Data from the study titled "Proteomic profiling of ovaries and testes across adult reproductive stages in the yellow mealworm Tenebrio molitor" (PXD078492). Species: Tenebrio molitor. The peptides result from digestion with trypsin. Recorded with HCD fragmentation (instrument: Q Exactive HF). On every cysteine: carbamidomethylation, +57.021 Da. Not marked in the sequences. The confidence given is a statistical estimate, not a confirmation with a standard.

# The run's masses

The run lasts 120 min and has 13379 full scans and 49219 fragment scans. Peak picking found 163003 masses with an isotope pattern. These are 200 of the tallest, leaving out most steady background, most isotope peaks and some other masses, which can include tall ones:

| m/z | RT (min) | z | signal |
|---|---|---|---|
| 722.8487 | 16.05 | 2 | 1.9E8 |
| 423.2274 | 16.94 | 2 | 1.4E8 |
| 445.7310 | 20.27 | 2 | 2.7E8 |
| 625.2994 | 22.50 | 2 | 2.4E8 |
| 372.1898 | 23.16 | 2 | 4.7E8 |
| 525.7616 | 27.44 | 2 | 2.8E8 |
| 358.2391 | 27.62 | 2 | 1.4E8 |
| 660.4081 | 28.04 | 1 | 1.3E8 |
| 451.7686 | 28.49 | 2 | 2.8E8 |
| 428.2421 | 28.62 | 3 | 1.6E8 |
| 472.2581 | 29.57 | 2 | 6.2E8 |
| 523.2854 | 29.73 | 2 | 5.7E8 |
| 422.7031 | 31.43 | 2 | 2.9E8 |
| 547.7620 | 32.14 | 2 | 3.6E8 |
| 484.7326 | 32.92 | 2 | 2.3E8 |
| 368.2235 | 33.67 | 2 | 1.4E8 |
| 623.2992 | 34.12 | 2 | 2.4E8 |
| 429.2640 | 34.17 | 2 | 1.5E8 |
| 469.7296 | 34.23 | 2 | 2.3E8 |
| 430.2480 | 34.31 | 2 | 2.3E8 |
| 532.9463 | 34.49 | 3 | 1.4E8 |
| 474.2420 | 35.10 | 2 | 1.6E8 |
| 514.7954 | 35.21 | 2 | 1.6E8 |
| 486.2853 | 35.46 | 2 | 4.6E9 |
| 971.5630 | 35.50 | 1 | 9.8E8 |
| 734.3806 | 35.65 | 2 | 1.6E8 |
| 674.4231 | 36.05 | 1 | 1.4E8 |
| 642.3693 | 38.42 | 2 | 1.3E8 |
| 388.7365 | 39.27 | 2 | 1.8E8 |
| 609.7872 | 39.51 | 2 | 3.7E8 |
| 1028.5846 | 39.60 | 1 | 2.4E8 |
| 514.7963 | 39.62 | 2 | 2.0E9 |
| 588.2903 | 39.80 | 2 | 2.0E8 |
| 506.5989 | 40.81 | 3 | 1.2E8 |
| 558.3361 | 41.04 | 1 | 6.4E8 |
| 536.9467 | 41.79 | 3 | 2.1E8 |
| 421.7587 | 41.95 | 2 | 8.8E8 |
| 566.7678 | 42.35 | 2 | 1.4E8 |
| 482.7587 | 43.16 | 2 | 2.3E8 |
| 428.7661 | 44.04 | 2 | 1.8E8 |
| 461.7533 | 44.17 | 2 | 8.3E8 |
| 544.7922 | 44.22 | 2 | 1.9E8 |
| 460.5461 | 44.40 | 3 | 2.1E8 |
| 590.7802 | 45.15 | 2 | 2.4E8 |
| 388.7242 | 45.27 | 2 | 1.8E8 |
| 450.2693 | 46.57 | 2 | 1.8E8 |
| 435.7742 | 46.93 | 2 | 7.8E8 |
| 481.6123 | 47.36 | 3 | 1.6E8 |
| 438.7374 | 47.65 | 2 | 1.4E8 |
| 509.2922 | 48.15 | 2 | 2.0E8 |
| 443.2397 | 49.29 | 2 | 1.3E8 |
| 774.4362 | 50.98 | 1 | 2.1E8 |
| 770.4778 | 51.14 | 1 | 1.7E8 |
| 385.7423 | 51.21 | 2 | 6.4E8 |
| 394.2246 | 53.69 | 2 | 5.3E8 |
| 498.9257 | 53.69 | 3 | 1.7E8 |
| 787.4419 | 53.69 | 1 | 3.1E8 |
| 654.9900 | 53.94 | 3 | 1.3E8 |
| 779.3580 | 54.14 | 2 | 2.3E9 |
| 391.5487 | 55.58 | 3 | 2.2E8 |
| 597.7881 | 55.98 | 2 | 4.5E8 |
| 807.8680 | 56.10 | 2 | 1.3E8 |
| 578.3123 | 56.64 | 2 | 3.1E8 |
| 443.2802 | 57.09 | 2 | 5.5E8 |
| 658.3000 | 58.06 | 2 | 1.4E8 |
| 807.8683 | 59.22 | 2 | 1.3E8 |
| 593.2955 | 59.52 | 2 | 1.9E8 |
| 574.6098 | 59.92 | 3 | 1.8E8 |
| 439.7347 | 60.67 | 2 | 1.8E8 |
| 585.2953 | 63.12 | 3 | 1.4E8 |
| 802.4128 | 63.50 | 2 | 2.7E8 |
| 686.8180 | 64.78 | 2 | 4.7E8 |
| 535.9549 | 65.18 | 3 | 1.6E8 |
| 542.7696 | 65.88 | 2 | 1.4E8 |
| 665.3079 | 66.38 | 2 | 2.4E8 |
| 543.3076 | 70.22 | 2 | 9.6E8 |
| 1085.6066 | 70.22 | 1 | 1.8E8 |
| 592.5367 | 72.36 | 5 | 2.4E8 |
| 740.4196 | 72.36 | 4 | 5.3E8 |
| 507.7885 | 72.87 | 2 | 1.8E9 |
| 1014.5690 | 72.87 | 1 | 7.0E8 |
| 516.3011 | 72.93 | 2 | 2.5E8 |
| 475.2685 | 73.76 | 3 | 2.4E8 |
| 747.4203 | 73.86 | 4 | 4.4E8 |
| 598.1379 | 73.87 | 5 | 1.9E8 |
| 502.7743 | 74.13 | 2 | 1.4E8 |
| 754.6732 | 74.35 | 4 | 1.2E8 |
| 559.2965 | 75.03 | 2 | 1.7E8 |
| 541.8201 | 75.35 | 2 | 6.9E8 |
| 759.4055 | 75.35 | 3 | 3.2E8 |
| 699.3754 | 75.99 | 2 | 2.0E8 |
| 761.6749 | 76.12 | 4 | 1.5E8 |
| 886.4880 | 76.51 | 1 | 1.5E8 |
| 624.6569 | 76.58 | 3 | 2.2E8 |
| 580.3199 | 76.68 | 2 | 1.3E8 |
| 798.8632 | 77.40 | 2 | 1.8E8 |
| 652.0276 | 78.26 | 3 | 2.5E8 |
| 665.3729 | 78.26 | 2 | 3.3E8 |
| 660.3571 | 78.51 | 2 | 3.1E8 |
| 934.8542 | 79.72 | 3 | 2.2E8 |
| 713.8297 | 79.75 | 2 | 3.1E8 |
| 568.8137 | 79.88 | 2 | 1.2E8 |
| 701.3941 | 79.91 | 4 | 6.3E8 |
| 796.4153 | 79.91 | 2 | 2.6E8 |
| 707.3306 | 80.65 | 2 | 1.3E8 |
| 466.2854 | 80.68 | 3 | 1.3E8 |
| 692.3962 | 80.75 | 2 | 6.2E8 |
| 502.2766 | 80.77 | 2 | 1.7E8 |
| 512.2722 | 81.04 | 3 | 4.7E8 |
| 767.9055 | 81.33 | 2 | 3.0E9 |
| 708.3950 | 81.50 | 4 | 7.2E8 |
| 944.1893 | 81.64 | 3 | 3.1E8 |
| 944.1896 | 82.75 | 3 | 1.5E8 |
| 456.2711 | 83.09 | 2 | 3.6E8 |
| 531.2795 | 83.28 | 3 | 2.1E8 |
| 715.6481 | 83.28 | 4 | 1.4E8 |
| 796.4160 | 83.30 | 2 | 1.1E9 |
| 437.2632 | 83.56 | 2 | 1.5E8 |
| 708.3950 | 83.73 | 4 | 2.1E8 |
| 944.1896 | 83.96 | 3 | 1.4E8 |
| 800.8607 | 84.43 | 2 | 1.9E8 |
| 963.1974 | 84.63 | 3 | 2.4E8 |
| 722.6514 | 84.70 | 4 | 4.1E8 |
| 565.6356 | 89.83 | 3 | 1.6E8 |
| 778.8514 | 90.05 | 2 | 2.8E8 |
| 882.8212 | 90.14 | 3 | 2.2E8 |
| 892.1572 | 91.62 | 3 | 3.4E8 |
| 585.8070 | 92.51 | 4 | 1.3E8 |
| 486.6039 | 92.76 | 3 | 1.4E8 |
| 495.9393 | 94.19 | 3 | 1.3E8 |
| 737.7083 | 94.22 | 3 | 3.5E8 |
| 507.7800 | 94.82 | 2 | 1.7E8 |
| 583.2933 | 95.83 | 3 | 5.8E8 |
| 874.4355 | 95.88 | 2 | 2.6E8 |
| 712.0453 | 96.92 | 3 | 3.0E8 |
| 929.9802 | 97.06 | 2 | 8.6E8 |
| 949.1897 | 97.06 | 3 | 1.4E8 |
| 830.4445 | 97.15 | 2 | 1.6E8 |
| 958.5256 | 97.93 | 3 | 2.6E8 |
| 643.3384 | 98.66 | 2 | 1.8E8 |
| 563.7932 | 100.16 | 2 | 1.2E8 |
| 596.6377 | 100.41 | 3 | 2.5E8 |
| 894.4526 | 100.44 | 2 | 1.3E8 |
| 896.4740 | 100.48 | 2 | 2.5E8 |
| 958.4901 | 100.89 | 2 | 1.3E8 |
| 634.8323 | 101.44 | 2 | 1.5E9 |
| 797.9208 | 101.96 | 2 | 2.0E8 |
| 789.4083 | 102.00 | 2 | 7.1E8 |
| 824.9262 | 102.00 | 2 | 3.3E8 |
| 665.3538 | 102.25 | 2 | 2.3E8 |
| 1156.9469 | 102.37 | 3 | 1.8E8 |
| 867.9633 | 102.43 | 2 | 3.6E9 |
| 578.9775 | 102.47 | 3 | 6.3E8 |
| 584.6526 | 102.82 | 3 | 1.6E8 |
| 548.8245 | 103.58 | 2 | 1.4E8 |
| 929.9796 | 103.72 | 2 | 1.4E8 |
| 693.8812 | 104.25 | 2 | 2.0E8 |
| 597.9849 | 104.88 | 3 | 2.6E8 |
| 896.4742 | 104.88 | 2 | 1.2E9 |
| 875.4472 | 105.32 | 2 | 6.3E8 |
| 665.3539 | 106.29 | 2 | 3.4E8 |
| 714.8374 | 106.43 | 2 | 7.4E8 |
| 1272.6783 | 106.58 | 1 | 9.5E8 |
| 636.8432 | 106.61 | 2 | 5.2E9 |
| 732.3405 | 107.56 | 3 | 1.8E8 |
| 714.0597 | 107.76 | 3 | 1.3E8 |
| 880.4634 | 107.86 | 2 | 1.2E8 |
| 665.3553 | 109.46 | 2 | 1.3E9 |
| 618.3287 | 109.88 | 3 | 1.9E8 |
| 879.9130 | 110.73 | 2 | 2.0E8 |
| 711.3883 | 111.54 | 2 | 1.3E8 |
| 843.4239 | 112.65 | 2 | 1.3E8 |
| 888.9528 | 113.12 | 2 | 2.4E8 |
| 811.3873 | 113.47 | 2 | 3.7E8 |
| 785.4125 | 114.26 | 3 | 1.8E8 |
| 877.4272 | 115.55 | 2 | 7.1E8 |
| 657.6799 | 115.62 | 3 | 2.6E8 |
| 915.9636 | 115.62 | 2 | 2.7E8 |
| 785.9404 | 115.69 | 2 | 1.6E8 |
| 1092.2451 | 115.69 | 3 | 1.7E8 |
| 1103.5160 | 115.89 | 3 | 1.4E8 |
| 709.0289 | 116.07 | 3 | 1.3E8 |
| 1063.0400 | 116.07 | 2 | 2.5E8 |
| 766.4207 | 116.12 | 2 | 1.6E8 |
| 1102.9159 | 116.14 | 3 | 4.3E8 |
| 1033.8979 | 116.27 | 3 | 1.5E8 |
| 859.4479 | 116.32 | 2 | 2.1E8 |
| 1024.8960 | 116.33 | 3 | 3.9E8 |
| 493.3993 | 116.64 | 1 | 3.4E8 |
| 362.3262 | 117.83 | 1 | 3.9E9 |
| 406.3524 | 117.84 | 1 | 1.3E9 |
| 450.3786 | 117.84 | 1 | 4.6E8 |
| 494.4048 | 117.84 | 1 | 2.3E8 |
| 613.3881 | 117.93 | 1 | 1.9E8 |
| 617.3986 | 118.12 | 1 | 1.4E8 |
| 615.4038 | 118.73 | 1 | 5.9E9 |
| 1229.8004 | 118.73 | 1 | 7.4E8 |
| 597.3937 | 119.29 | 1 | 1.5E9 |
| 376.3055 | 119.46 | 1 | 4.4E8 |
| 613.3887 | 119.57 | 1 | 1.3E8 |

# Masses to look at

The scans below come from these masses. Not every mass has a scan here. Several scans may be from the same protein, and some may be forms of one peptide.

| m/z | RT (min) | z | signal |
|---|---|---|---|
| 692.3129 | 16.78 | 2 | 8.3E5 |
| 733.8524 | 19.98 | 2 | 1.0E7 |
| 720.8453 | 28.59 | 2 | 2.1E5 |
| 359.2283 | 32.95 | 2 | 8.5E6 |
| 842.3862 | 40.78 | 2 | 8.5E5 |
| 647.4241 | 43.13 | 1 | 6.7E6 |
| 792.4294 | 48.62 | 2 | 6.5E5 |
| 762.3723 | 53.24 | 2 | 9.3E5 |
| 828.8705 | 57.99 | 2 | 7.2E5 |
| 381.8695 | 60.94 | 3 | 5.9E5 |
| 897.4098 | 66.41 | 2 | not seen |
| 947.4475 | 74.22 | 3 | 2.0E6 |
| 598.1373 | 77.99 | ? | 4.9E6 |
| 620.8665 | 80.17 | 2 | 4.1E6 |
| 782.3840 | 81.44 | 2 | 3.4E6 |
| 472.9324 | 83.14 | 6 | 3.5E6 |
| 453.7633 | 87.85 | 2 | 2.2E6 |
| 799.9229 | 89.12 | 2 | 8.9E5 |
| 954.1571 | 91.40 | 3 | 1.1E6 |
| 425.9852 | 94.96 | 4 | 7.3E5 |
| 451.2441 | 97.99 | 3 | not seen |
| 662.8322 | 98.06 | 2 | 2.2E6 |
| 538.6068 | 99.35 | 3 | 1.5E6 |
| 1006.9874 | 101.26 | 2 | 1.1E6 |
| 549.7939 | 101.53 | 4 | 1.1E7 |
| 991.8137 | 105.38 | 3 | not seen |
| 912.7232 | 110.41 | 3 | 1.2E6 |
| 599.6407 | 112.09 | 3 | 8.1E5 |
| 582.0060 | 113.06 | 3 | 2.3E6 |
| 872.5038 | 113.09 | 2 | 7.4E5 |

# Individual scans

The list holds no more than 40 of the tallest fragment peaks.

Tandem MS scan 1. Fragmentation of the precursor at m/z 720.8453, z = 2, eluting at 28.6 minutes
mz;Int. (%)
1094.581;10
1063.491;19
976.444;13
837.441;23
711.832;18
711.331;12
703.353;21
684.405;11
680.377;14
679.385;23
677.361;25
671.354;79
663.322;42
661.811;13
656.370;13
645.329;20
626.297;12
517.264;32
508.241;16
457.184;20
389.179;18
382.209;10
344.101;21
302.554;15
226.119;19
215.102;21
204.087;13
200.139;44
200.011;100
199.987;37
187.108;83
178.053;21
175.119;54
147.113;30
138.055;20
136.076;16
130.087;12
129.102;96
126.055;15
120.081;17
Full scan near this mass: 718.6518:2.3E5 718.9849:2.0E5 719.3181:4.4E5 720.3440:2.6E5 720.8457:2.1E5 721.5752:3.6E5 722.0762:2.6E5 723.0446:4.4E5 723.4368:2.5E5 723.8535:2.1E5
Candidates, best first: no confident match

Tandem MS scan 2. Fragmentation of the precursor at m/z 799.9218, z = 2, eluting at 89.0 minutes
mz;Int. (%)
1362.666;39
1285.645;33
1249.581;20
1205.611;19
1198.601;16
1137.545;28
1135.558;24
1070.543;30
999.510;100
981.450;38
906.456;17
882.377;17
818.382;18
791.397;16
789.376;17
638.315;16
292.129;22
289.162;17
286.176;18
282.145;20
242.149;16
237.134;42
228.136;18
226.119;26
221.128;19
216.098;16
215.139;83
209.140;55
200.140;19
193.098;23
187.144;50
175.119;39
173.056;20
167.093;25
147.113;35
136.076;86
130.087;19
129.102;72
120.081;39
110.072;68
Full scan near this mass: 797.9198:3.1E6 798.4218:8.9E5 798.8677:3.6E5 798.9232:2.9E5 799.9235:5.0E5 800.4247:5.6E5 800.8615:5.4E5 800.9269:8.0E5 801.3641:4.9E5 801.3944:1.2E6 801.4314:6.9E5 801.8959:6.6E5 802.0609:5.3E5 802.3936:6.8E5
Candidates, best first:
1. TLVSGAAPLGALDEER (good)
Interpreted peaks:
175.119	y1
187.144	a2
215.139	b2
216.098	SGA internal
242.149	LGA internal
789.376	y7
791.397	precursor-17^2+
999.510	y9
1070.543	y10
1198.601	y12
1285.645	y13

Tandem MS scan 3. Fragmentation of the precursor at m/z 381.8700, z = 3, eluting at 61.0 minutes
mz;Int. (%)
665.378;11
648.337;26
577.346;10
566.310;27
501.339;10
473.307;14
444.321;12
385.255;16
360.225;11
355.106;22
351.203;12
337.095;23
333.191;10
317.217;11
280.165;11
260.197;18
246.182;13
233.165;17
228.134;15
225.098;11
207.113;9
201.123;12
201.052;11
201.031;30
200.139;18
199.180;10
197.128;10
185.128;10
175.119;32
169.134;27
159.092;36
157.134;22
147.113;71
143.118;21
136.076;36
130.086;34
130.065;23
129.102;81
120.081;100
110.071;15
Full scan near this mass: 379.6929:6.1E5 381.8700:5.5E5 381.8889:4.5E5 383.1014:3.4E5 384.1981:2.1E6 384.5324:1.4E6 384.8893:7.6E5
Candidates, best first:
1. KDNWPWAVK (good)
Interpreted peaks:
129.102	y1-18
130.086	y1-17
147.113	y1
159.092	immonium W
246.182	y2
317.217	y3

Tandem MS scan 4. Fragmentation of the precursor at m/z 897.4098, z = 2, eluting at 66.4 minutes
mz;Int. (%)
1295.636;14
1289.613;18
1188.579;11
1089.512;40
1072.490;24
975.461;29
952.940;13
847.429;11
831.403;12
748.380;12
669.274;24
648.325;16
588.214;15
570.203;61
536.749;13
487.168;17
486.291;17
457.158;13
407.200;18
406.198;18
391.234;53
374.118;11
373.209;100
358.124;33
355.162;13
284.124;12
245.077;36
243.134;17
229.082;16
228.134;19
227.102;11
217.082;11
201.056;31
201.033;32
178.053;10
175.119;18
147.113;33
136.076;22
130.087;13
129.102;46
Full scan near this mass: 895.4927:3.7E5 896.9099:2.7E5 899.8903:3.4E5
Candidates, best first: unknown

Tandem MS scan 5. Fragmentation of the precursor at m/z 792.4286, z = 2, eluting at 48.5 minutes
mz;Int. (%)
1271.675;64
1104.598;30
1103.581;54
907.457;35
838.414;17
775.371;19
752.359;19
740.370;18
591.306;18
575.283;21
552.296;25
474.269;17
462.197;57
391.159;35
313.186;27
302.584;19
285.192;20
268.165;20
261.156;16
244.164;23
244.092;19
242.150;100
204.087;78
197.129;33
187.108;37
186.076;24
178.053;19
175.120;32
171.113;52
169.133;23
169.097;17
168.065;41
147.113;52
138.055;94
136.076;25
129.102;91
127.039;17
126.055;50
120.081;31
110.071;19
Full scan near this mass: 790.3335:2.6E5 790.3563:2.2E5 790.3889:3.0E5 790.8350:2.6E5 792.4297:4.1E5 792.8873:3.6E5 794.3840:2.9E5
Candidates, best first:
1. VAAAPAPVAYQAQAQK (good)
Interpreted peaks:
129.102	y1-18
136.076	immonium Y
147.113	y1
171.113	b2
242.150	b3
268.165	APV internal
285.192	a4
313.186	b4
474.269	y4
552.296	y10^2+
907.457	y8
1103.581	y10
1271.675	y12

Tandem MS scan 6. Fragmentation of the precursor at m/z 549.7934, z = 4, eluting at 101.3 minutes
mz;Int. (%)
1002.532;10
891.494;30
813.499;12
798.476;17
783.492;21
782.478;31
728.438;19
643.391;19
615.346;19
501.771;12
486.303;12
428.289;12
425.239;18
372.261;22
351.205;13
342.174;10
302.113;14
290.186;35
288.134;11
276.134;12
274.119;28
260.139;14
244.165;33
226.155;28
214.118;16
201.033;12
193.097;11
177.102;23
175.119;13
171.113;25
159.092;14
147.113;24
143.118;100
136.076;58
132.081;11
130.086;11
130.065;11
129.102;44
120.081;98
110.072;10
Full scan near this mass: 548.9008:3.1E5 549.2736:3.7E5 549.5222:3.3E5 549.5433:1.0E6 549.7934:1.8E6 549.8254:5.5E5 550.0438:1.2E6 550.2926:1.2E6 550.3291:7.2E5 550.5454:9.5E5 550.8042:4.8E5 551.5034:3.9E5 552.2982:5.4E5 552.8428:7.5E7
Candidates, best first: unassigned

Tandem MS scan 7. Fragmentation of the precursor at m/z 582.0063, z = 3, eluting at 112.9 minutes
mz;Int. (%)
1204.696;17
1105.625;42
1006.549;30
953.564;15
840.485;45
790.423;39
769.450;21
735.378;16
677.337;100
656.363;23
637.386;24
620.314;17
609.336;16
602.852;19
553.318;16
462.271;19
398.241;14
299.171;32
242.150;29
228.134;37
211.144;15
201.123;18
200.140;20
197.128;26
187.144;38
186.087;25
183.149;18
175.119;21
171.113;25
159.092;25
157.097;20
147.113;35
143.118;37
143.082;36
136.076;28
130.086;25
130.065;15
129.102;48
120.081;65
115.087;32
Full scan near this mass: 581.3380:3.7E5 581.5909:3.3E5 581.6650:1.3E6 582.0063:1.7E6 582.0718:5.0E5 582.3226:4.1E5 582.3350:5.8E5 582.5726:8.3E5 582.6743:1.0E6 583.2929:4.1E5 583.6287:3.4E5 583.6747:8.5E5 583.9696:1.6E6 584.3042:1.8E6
Candidates, best first:
1. AAVANLVVDQIKEFVK (good)
Interpreted peaks:
115.087	a2
120.081	immonium F
129.102	y1-18
130.086	y1-17
143.082	b2
147.113	y1
197.128	y3^2+
242.150	b3
299.171	ANL internal
398.241	VANL internal
553.318	y9^2+
602.852	y10^2+
1006.549	y8
1105.625	y9
1204.696	y10

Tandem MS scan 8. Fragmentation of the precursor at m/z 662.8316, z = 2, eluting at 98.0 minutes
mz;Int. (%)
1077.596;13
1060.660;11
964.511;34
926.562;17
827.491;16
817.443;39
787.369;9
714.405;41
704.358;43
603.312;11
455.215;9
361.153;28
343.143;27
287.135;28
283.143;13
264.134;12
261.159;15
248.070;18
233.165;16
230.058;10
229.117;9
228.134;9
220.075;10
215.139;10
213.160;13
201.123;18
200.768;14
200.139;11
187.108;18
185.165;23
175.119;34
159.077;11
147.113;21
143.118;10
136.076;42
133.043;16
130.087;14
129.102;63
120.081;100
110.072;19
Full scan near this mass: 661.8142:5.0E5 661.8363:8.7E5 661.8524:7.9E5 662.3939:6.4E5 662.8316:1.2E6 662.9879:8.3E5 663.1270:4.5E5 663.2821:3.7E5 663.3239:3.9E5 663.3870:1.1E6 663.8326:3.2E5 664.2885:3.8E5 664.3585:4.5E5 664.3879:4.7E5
Candidates, best first:
1. CSLFITAIEDR (firm)
Interpreted peaks:
120.081	immonium F
133.043	a1
175.119	y1
201.123	SL internal
215.139	IT internal
220.075	a2
230.058	b2-18
233.165	LF-28 internal
248.070	b2
261.159	LF internal
343.143	b3-18
361.153	b3
603.312	y5
704.358	y6
817.443	y7
964.511	y8
1077.596	y9
Likely also present: TGQIVIPIDELK, charge 2, m/z 663.39; its peaks: y1 147.113, b2 159.077, b3 287.135, y6 714.405, y7 827.491, y8 926.562

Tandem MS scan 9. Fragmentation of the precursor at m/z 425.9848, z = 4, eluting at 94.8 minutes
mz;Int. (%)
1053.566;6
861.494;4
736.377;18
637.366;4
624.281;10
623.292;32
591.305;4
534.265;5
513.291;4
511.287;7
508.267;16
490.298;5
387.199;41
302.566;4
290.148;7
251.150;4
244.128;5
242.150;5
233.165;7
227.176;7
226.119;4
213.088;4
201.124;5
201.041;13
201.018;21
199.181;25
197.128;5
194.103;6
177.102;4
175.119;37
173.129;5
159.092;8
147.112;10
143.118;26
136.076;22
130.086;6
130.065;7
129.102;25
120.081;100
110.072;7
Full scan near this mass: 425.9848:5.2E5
Candidates, best first:
1. DKWLKPDGLLFPDR as its M+1 isotope (good)
Interpreted peaks:
120.081	immonium F
159.092	immonium W
175.119	y1
194.103	y3^2+
199.181	LL-28 internal
213.088	PD internal
226.119	b2-18
227.176	LL internal
244.128	b2
290.148	y2
387.199	y3
534.265	y4
1053.566	b9

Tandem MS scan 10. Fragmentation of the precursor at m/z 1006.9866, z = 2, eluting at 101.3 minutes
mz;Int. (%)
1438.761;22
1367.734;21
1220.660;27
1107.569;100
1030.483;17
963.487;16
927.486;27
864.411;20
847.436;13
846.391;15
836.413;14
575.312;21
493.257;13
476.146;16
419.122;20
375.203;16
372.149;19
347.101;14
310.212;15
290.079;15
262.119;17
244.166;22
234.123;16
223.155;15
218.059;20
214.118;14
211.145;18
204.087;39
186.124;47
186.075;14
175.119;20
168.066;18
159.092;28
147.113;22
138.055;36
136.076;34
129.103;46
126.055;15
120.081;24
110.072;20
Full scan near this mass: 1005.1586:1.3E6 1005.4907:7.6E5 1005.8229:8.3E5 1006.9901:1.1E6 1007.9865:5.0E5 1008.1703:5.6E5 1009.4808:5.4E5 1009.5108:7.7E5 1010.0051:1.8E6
Candidates, best first:
1. GCEEVAFLPYSSGTTGLPK (firm)
Interpreted peaks:
120.081	immonium F
129.103	y1-18
136.076	immonium Y
147.113	y1
218.059	b2
244.166	y2
347.101	b3
419.122	CEE internal
476.146	b4
1107.569	y11
1220.660	y12
1367.734	y13
1438.761	y14

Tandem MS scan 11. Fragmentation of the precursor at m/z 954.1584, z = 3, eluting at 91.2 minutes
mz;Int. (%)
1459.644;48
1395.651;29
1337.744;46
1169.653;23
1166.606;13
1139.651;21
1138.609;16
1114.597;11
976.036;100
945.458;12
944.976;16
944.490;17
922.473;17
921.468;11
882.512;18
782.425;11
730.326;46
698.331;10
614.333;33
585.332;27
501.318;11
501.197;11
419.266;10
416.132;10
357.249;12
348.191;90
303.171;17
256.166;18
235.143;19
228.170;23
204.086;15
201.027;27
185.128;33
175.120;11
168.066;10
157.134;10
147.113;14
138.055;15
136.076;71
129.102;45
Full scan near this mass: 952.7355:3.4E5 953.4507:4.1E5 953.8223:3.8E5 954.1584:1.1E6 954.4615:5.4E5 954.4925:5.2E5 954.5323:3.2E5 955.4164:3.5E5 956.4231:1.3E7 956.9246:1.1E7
Candidates, best first:
1. SSENTINYPPYQKPAPPGVTEVITTR as its M+1 isotope (tentative)
Interpreted peaks:
136.076	immonium Y
175.120	y1
501.197	b5-18
585.332	y11^2+
614.333	PPYQK internal
976.036	y18^2+
1114.597	y20^2+
1169.653	y11
1337.744	y13

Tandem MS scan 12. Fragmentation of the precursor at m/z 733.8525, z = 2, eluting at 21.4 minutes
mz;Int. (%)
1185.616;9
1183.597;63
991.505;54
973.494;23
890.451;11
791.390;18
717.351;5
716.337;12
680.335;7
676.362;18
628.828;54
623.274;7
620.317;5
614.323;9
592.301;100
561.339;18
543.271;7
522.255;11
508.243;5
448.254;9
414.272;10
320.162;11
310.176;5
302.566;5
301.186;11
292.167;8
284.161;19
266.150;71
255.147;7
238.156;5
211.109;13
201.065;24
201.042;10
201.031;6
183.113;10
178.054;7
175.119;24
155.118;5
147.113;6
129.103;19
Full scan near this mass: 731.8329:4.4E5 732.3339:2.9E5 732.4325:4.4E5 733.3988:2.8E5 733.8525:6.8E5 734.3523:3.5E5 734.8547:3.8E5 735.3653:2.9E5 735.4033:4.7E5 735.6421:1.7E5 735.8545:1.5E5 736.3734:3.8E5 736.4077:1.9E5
Candidates, best first: no confident match

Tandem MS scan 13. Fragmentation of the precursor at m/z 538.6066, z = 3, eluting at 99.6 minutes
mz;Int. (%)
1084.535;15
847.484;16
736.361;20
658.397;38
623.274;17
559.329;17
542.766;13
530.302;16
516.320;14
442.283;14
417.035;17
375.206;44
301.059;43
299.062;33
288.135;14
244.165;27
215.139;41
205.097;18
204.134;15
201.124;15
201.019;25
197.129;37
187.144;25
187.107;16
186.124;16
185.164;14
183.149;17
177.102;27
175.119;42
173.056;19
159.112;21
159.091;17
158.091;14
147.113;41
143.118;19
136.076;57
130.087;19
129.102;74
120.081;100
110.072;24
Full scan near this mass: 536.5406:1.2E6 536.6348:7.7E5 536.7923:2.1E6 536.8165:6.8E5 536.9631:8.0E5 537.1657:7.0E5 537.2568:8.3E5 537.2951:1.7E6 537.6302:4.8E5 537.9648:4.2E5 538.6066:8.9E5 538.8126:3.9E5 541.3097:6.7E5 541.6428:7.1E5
Candidates, best first: unknown

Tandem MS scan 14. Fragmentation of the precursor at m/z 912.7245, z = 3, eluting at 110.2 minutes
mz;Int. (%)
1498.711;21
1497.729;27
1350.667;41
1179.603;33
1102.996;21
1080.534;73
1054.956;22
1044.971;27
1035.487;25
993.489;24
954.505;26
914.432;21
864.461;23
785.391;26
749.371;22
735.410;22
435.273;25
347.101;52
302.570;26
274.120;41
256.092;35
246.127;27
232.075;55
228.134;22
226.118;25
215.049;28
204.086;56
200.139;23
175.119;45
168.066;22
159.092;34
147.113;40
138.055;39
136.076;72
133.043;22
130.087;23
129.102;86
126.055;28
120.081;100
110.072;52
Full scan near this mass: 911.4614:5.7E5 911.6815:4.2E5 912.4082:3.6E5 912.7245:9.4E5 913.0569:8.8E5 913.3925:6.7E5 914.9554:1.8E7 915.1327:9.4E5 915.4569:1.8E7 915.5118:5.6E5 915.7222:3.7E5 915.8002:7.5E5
Candidates, best first:
1. ACDWDFDEEAFGNVSEEGKDFIR (firm)
Interpreted peaks:
120.081	immonium F
133.043	immonium C(cam)
159.092	immonium W
175.119	y1
232.075	b2
347.101	b3
435.273	y3
735.410	y6
749.371	y13^2+
864.461	y7
993.489	y8
1044.971	y18^2+
1080.534	y9
1179.603	y10
1350.667	y12
1497.729	y13

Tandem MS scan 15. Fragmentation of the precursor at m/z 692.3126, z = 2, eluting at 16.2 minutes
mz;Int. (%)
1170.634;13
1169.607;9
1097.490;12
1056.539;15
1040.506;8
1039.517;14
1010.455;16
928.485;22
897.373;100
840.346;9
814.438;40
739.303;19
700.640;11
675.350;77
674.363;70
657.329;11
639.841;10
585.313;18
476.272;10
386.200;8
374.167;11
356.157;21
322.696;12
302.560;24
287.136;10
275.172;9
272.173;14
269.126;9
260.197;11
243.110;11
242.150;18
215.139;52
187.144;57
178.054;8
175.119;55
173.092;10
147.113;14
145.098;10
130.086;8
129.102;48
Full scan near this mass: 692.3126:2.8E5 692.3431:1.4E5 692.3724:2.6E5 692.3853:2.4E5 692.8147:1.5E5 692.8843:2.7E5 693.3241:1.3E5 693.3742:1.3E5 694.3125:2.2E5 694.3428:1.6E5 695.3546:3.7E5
Candidates, best first:
1. ATNSIGTSETSCR (firm)
Interpreted peaks:
145.098	a2
173.092	b2
175.119	y1
269.126	b3-18
287.136	b3
356.157	b4-18
374.167	b4
739.303	y6
840.346	y7
897.373	y8
1010.455	y9
1097.490	y10

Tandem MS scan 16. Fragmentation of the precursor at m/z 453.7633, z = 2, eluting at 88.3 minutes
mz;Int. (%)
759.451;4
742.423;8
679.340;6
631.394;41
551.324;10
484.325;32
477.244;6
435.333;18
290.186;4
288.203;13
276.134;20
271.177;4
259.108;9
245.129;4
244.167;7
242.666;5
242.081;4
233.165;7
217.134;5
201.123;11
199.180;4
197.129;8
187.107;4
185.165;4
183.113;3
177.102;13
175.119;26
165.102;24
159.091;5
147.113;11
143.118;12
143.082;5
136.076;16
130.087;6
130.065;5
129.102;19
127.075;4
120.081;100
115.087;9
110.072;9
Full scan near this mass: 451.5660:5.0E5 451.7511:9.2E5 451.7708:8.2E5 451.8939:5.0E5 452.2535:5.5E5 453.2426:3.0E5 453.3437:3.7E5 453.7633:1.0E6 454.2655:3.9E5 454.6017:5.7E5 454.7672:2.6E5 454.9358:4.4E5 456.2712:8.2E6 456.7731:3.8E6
Candidates, best first:
1. FQFPVIR (firm)
Interpreted peaks:
120.081	immonium F
175.119	y1
197.129	PV internal
217.134	FP-28 internal
242.666	y4^2+
245.129	FP internal
259.108	b2-17
271.177	y2-17
276.134	b2
288.203	y2
484.325	y4
631.394	y5
742.423	y6-17
759.451	y6

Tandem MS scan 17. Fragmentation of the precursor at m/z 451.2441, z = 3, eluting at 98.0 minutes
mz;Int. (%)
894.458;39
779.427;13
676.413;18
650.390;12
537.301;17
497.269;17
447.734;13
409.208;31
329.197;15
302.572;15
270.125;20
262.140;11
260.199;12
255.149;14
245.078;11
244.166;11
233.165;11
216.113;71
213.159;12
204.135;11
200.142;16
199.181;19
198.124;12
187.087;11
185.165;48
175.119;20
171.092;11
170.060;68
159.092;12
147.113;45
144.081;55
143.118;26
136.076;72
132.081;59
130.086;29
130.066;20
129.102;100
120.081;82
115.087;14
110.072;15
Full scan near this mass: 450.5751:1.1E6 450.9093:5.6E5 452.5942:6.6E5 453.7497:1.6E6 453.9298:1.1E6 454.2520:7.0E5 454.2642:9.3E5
Candidates, best first: no confident match

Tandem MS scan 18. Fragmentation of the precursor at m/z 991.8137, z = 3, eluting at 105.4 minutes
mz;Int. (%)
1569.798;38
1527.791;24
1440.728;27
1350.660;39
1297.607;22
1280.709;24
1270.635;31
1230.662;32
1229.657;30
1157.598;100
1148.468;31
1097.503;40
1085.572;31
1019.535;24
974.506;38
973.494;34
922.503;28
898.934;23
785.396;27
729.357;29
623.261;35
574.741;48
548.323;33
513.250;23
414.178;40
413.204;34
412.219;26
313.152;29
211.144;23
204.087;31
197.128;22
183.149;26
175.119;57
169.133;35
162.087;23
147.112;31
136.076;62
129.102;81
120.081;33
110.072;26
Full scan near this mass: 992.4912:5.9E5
Candidates, best first: none found

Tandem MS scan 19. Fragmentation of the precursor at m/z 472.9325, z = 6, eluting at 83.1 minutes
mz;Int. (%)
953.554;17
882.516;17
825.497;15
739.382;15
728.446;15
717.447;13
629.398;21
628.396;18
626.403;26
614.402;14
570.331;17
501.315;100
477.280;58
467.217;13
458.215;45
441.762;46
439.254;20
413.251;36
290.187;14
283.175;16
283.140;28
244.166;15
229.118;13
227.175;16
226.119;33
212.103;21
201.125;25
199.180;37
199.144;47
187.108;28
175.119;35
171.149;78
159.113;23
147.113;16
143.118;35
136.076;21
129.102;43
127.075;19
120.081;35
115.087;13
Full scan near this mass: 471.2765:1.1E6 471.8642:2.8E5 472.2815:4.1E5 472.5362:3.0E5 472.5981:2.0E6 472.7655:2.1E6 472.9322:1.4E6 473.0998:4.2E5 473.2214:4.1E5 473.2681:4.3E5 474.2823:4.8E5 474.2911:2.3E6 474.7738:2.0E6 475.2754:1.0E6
Candidates, best first: unassigned

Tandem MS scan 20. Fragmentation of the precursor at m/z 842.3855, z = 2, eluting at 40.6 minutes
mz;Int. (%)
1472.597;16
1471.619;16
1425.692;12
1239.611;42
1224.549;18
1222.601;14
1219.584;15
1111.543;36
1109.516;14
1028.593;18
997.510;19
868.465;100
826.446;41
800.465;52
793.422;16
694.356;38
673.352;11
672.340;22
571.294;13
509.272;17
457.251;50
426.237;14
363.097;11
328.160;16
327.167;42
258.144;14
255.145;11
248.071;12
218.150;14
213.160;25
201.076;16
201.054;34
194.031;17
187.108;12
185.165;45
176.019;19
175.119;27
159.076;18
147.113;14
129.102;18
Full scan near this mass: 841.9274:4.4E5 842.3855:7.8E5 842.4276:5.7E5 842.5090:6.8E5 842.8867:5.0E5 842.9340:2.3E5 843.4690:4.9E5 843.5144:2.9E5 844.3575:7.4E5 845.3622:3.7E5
Candidates, best first:
1. IVSCDSNDVGQYQAK (firm)
Interpreted peaks:
129.102	y1-18
147.113	y1
185.165	a2
213.160	b2
218.150	y2
363.097	SCD internal
509.272	y4
694.356	y6
793.422	y7
1109.516	y10
1224.549	y11
1471.619	y13

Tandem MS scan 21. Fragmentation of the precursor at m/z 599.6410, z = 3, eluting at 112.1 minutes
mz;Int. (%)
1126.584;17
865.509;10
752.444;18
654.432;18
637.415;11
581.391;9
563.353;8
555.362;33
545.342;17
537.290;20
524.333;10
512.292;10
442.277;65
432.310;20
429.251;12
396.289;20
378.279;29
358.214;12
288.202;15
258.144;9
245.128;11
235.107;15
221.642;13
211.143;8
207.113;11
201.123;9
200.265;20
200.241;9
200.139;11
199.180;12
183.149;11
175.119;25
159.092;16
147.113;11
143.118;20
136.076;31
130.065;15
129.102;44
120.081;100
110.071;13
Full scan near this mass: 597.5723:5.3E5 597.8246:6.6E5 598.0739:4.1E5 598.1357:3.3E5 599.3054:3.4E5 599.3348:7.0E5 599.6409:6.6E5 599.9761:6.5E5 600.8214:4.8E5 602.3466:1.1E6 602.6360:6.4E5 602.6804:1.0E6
Candidates, best first:
1. AKYDDWESFVLPLGR as its M+1 isotope (good)
Interpreted peaks:
120.081	immonium F
136.076	immonium Y
159.092	immonium W
175.119	y1
183.149	LP-28 internal
200.139	b2
207.113	SF-28 internal
211.143	LP internal
221.642	y4^2+
235.107	SF internal
442.277	y4
555.362	y5
654.432	y6

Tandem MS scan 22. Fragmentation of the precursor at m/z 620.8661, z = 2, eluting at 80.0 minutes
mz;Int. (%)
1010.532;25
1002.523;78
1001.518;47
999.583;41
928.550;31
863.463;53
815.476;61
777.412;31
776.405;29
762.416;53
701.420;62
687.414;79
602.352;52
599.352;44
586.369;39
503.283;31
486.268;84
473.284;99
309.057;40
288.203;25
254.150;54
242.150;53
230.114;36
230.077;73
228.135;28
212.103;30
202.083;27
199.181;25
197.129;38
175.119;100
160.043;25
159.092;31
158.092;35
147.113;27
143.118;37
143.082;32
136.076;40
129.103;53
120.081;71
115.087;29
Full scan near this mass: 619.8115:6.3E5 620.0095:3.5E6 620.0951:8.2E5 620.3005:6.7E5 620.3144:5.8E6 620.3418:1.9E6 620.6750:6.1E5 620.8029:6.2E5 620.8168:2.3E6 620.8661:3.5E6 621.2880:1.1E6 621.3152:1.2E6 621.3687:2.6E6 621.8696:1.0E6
Against scan 7, this peptide measures about 503.28 Da lighter. The peaks in common include that scan's b2, b3 and y1. Shifted by that mass: that scan's y9 to 602.352 (y5 here), y10 to 701.420 (y6 here).
Candidates, best first:
1. AAVANLVVDQIK (firm)
Interpreted peaks:
115.087	a2
129.103	y1-18
143.082	b2
147.113	y1
242.150	b3
503.283	y4
602.352	y5
701.420	y6
928.550	y8
999.583	y9

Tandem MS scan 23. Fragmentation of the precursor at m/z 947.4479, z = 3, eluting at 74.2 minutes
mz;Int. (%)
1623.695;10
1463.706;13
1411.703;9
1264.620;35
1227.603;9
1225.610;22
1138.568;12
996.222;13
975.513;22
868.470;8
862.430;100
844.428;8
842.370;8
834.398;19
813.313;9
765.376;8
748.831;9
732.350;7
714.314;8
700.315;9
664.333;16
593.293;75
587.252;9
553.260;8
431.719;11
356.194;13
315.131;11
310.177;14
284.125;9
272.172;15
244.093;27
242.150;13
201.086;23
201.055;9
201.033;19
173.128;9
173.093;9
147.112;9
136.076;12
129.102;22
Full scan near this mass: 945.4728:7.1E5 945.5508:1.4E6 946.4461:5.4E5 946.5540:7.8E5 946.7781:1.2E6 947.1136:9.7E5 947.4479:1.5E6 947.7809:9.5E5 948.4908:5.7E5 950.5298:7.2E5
Candidates, best first: unknown

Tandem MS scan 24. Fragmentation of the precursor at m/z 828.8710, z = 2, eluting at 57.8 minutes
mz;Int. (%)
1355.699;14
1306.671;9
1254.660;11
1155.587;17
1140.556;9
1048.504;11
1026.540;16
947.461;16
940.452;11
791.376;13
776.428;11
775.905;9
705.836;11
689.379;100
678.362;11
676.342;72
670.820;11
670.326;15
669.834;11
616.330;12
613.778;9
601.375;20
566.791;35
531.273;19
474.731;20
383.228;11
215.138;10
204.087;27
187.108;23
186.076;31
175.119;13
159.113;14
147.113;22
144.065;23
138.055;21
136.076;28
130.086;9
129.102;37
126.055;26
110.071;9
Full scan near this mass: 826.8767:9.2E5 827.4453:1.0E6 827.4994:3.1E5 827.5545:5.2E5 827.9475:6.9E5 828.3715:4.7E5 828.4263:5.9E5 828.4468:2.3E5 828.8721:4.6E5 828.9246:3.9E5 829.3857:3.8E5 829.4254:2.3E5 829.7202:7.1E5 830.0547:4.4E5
Candidates, best first:
1. ESYNNTGVDPEFQR as its M+1 isotope (good)
Interpreted peaks:
136.076	immonium Y
175.119	y1
676.342	y5
791.376	y6
947.461	y8
1048.504	y9

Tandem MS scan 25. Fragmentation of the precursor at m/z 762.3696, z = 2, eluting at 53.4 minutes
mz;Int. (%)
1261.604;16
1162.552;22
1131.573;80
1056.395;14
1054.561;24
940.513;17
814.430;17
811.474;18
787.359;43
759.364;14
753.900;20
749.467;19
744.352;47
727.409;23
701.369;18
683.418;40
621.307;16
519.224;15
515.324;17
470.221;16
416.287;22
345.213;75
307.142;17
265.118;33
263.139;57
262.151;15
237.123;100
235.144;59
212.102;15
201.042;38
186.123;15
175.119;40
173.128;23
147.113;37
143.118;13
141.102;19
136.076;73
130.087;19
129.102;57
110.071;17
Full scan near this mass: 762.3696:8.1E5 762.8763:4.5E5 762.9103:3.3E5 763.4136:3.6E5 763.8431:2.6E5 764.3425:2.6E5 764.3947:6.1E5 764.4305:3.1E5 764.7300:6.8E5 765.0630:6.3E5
Candidates, best first:
1. TYQPGYSPDAVPTK (firm)
Interpreted peaks:
129.102	y1-18
130.087	y1-17
136.076	immonium Y
147.113	y1
237.123	a2
265.118	b2
345.213	y3
515.324	y5
621.307	y12-18^2+
814.430	y8
1131.573	y11

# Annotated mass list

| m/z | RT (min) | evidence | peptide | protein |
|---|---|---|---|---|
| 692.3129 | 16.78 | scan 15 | ATNSIGTSETSCR | non-specific serine/threonine protein kinase (A0A8J6LAL0) |
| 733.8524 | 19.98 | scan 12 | unknown | - |
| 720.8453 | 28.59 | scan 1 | unknown | - |
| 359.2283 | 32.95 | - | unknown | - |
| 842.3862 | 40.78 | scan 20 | IVSCDSNDVGQYQAK | non-specific serine/threonine protein kinase (A0A8J6LAL0) |
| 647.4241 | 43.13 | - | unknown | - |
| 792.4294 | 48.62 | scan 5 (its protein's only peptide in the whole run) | VAAAPAPVAYQAQAQK | Odorant receptor (A0A8J6H9I1) (rests on one peptide) |
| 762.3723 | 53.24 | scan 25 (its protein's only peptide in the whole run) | TYQPGYSPDAVPTK | Uncharacterized protein (A0A8J6H9K2) (rests on one peptide) |
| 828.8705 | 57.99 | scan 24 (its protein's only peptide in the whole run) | ESYNNTGVDPEFQR as its M+1 isotope | Uncharacterized protein (A0A8J6H9K2) (rests on one peptide) |
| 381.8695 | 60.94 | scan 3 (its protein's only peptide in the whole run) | KDNWPWAVK | NADH dehydrogenase [ubiquinone] 1 beta subcomplex subunit 7 (A0A8J6LC39) (rests on one peptide) |
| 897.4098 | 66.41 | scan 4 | unknown | - |
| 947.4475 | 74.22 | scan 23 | unknown | - |
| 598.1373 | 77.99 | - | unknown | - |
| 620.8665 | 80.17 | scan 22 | AAVANLVVDQIK | Alanine--tRNA ligase (A0A8J6HED5) |
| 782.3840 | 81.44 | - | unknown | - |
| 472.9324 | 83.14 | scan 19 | unknown | - |
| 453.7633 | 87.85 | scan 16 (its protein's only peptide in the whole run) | FQFPVIR | Multivesicular body subunit 12A (A0A8J6H8Z8) (rests on one peptide) |
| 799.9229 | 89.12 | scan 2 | TLVSGAAPLGALDEER | Luciferin 4-monooxygenase (A0A8J6L9G1) |
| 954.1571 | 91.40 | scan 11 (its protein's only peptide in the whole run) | SSENTINYPPYQKPAPPGVTEVITTR as its M+1 isotope (uncertain) | Uncharacterized protein (A0A8J6H9K2), if the peptide is right (rests on one peptide) |
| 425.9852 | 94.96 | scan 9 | DKWLKPDGLLFPDR as its M+1 isotope | type I protein arginine methyltransferase (A0A8J6HCN5) |
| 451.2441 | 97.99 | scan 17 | unknown | - |
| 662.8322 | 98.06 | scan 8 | CSLFITAIEDR | type I protein arginine methyltransferase (A0A8J6HCN5) |
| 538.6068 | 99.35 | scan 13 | unknown | - |
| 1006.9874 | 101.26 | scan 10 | GCEEVAFLPYSSGTTGLPK | Luciferin 4-monooxygenase (A0A8J6L9G1) |
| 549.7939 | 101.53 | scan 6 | unknown | - |
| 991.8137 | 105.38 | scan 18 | unknown | - |
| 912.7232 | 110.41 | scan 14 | ACDWDFDEEAFGNVSEEGKDFIR | non-specific serine/threonine protein kinase (A0A8J6LAL0) |
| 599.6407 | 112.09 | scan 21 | AKYDDWESFVLPLGR as its M+1 isotope | non-specific serine/threonine protein kinase (A0A8J6LAL0) |
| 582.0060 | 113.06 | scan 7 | AAVANLVVDQIKEFVK | Alanine--tRNA ligase (A0A8J6HED5) |
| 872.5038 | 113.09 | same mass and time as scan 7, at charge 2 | AAVANLVVDQIKEFVK | Alanine--tRNA ligase (A0A8J6HED5) |

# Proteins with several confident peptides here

- Scans 2 and 10: 2 peptides of Luciferin 4-monooxygenase (GEV33_008990, A0A8J6L9G1). These scans cover residues 210-228 and 961-976 of its 1202 residues.
- Scans 7 and 22: 2 peptides of Alanine--tRNA ligase (GEV33_009946, A0A8J6HED5). These scans cover residues 837-852 of its 965 residues.
- Scans 8 and 9: 2 peptides of type I protein arginine methyltransferase (GEV33_010566, A0A8J6HCN5). These scans cover residues 168-192 of its 357 residues.
- Scans 14, 15, 20 and 21: 4 peptides of non-specific serine/threonine protein kinase (GEV33_009698, A0A8J6LAL0). These scans cover residues 8121-8143, 8190-8204, 8624-8636 and 8816-8830 of its 9844 residues.
- Scans 24 and 25: 2 peptides of Uncharacterized protein (GEV33_012435, A0A8J6H9K2). These scans cover residues 157-170 and 381-394 of its 745 residues. Scan 11 may belong here too.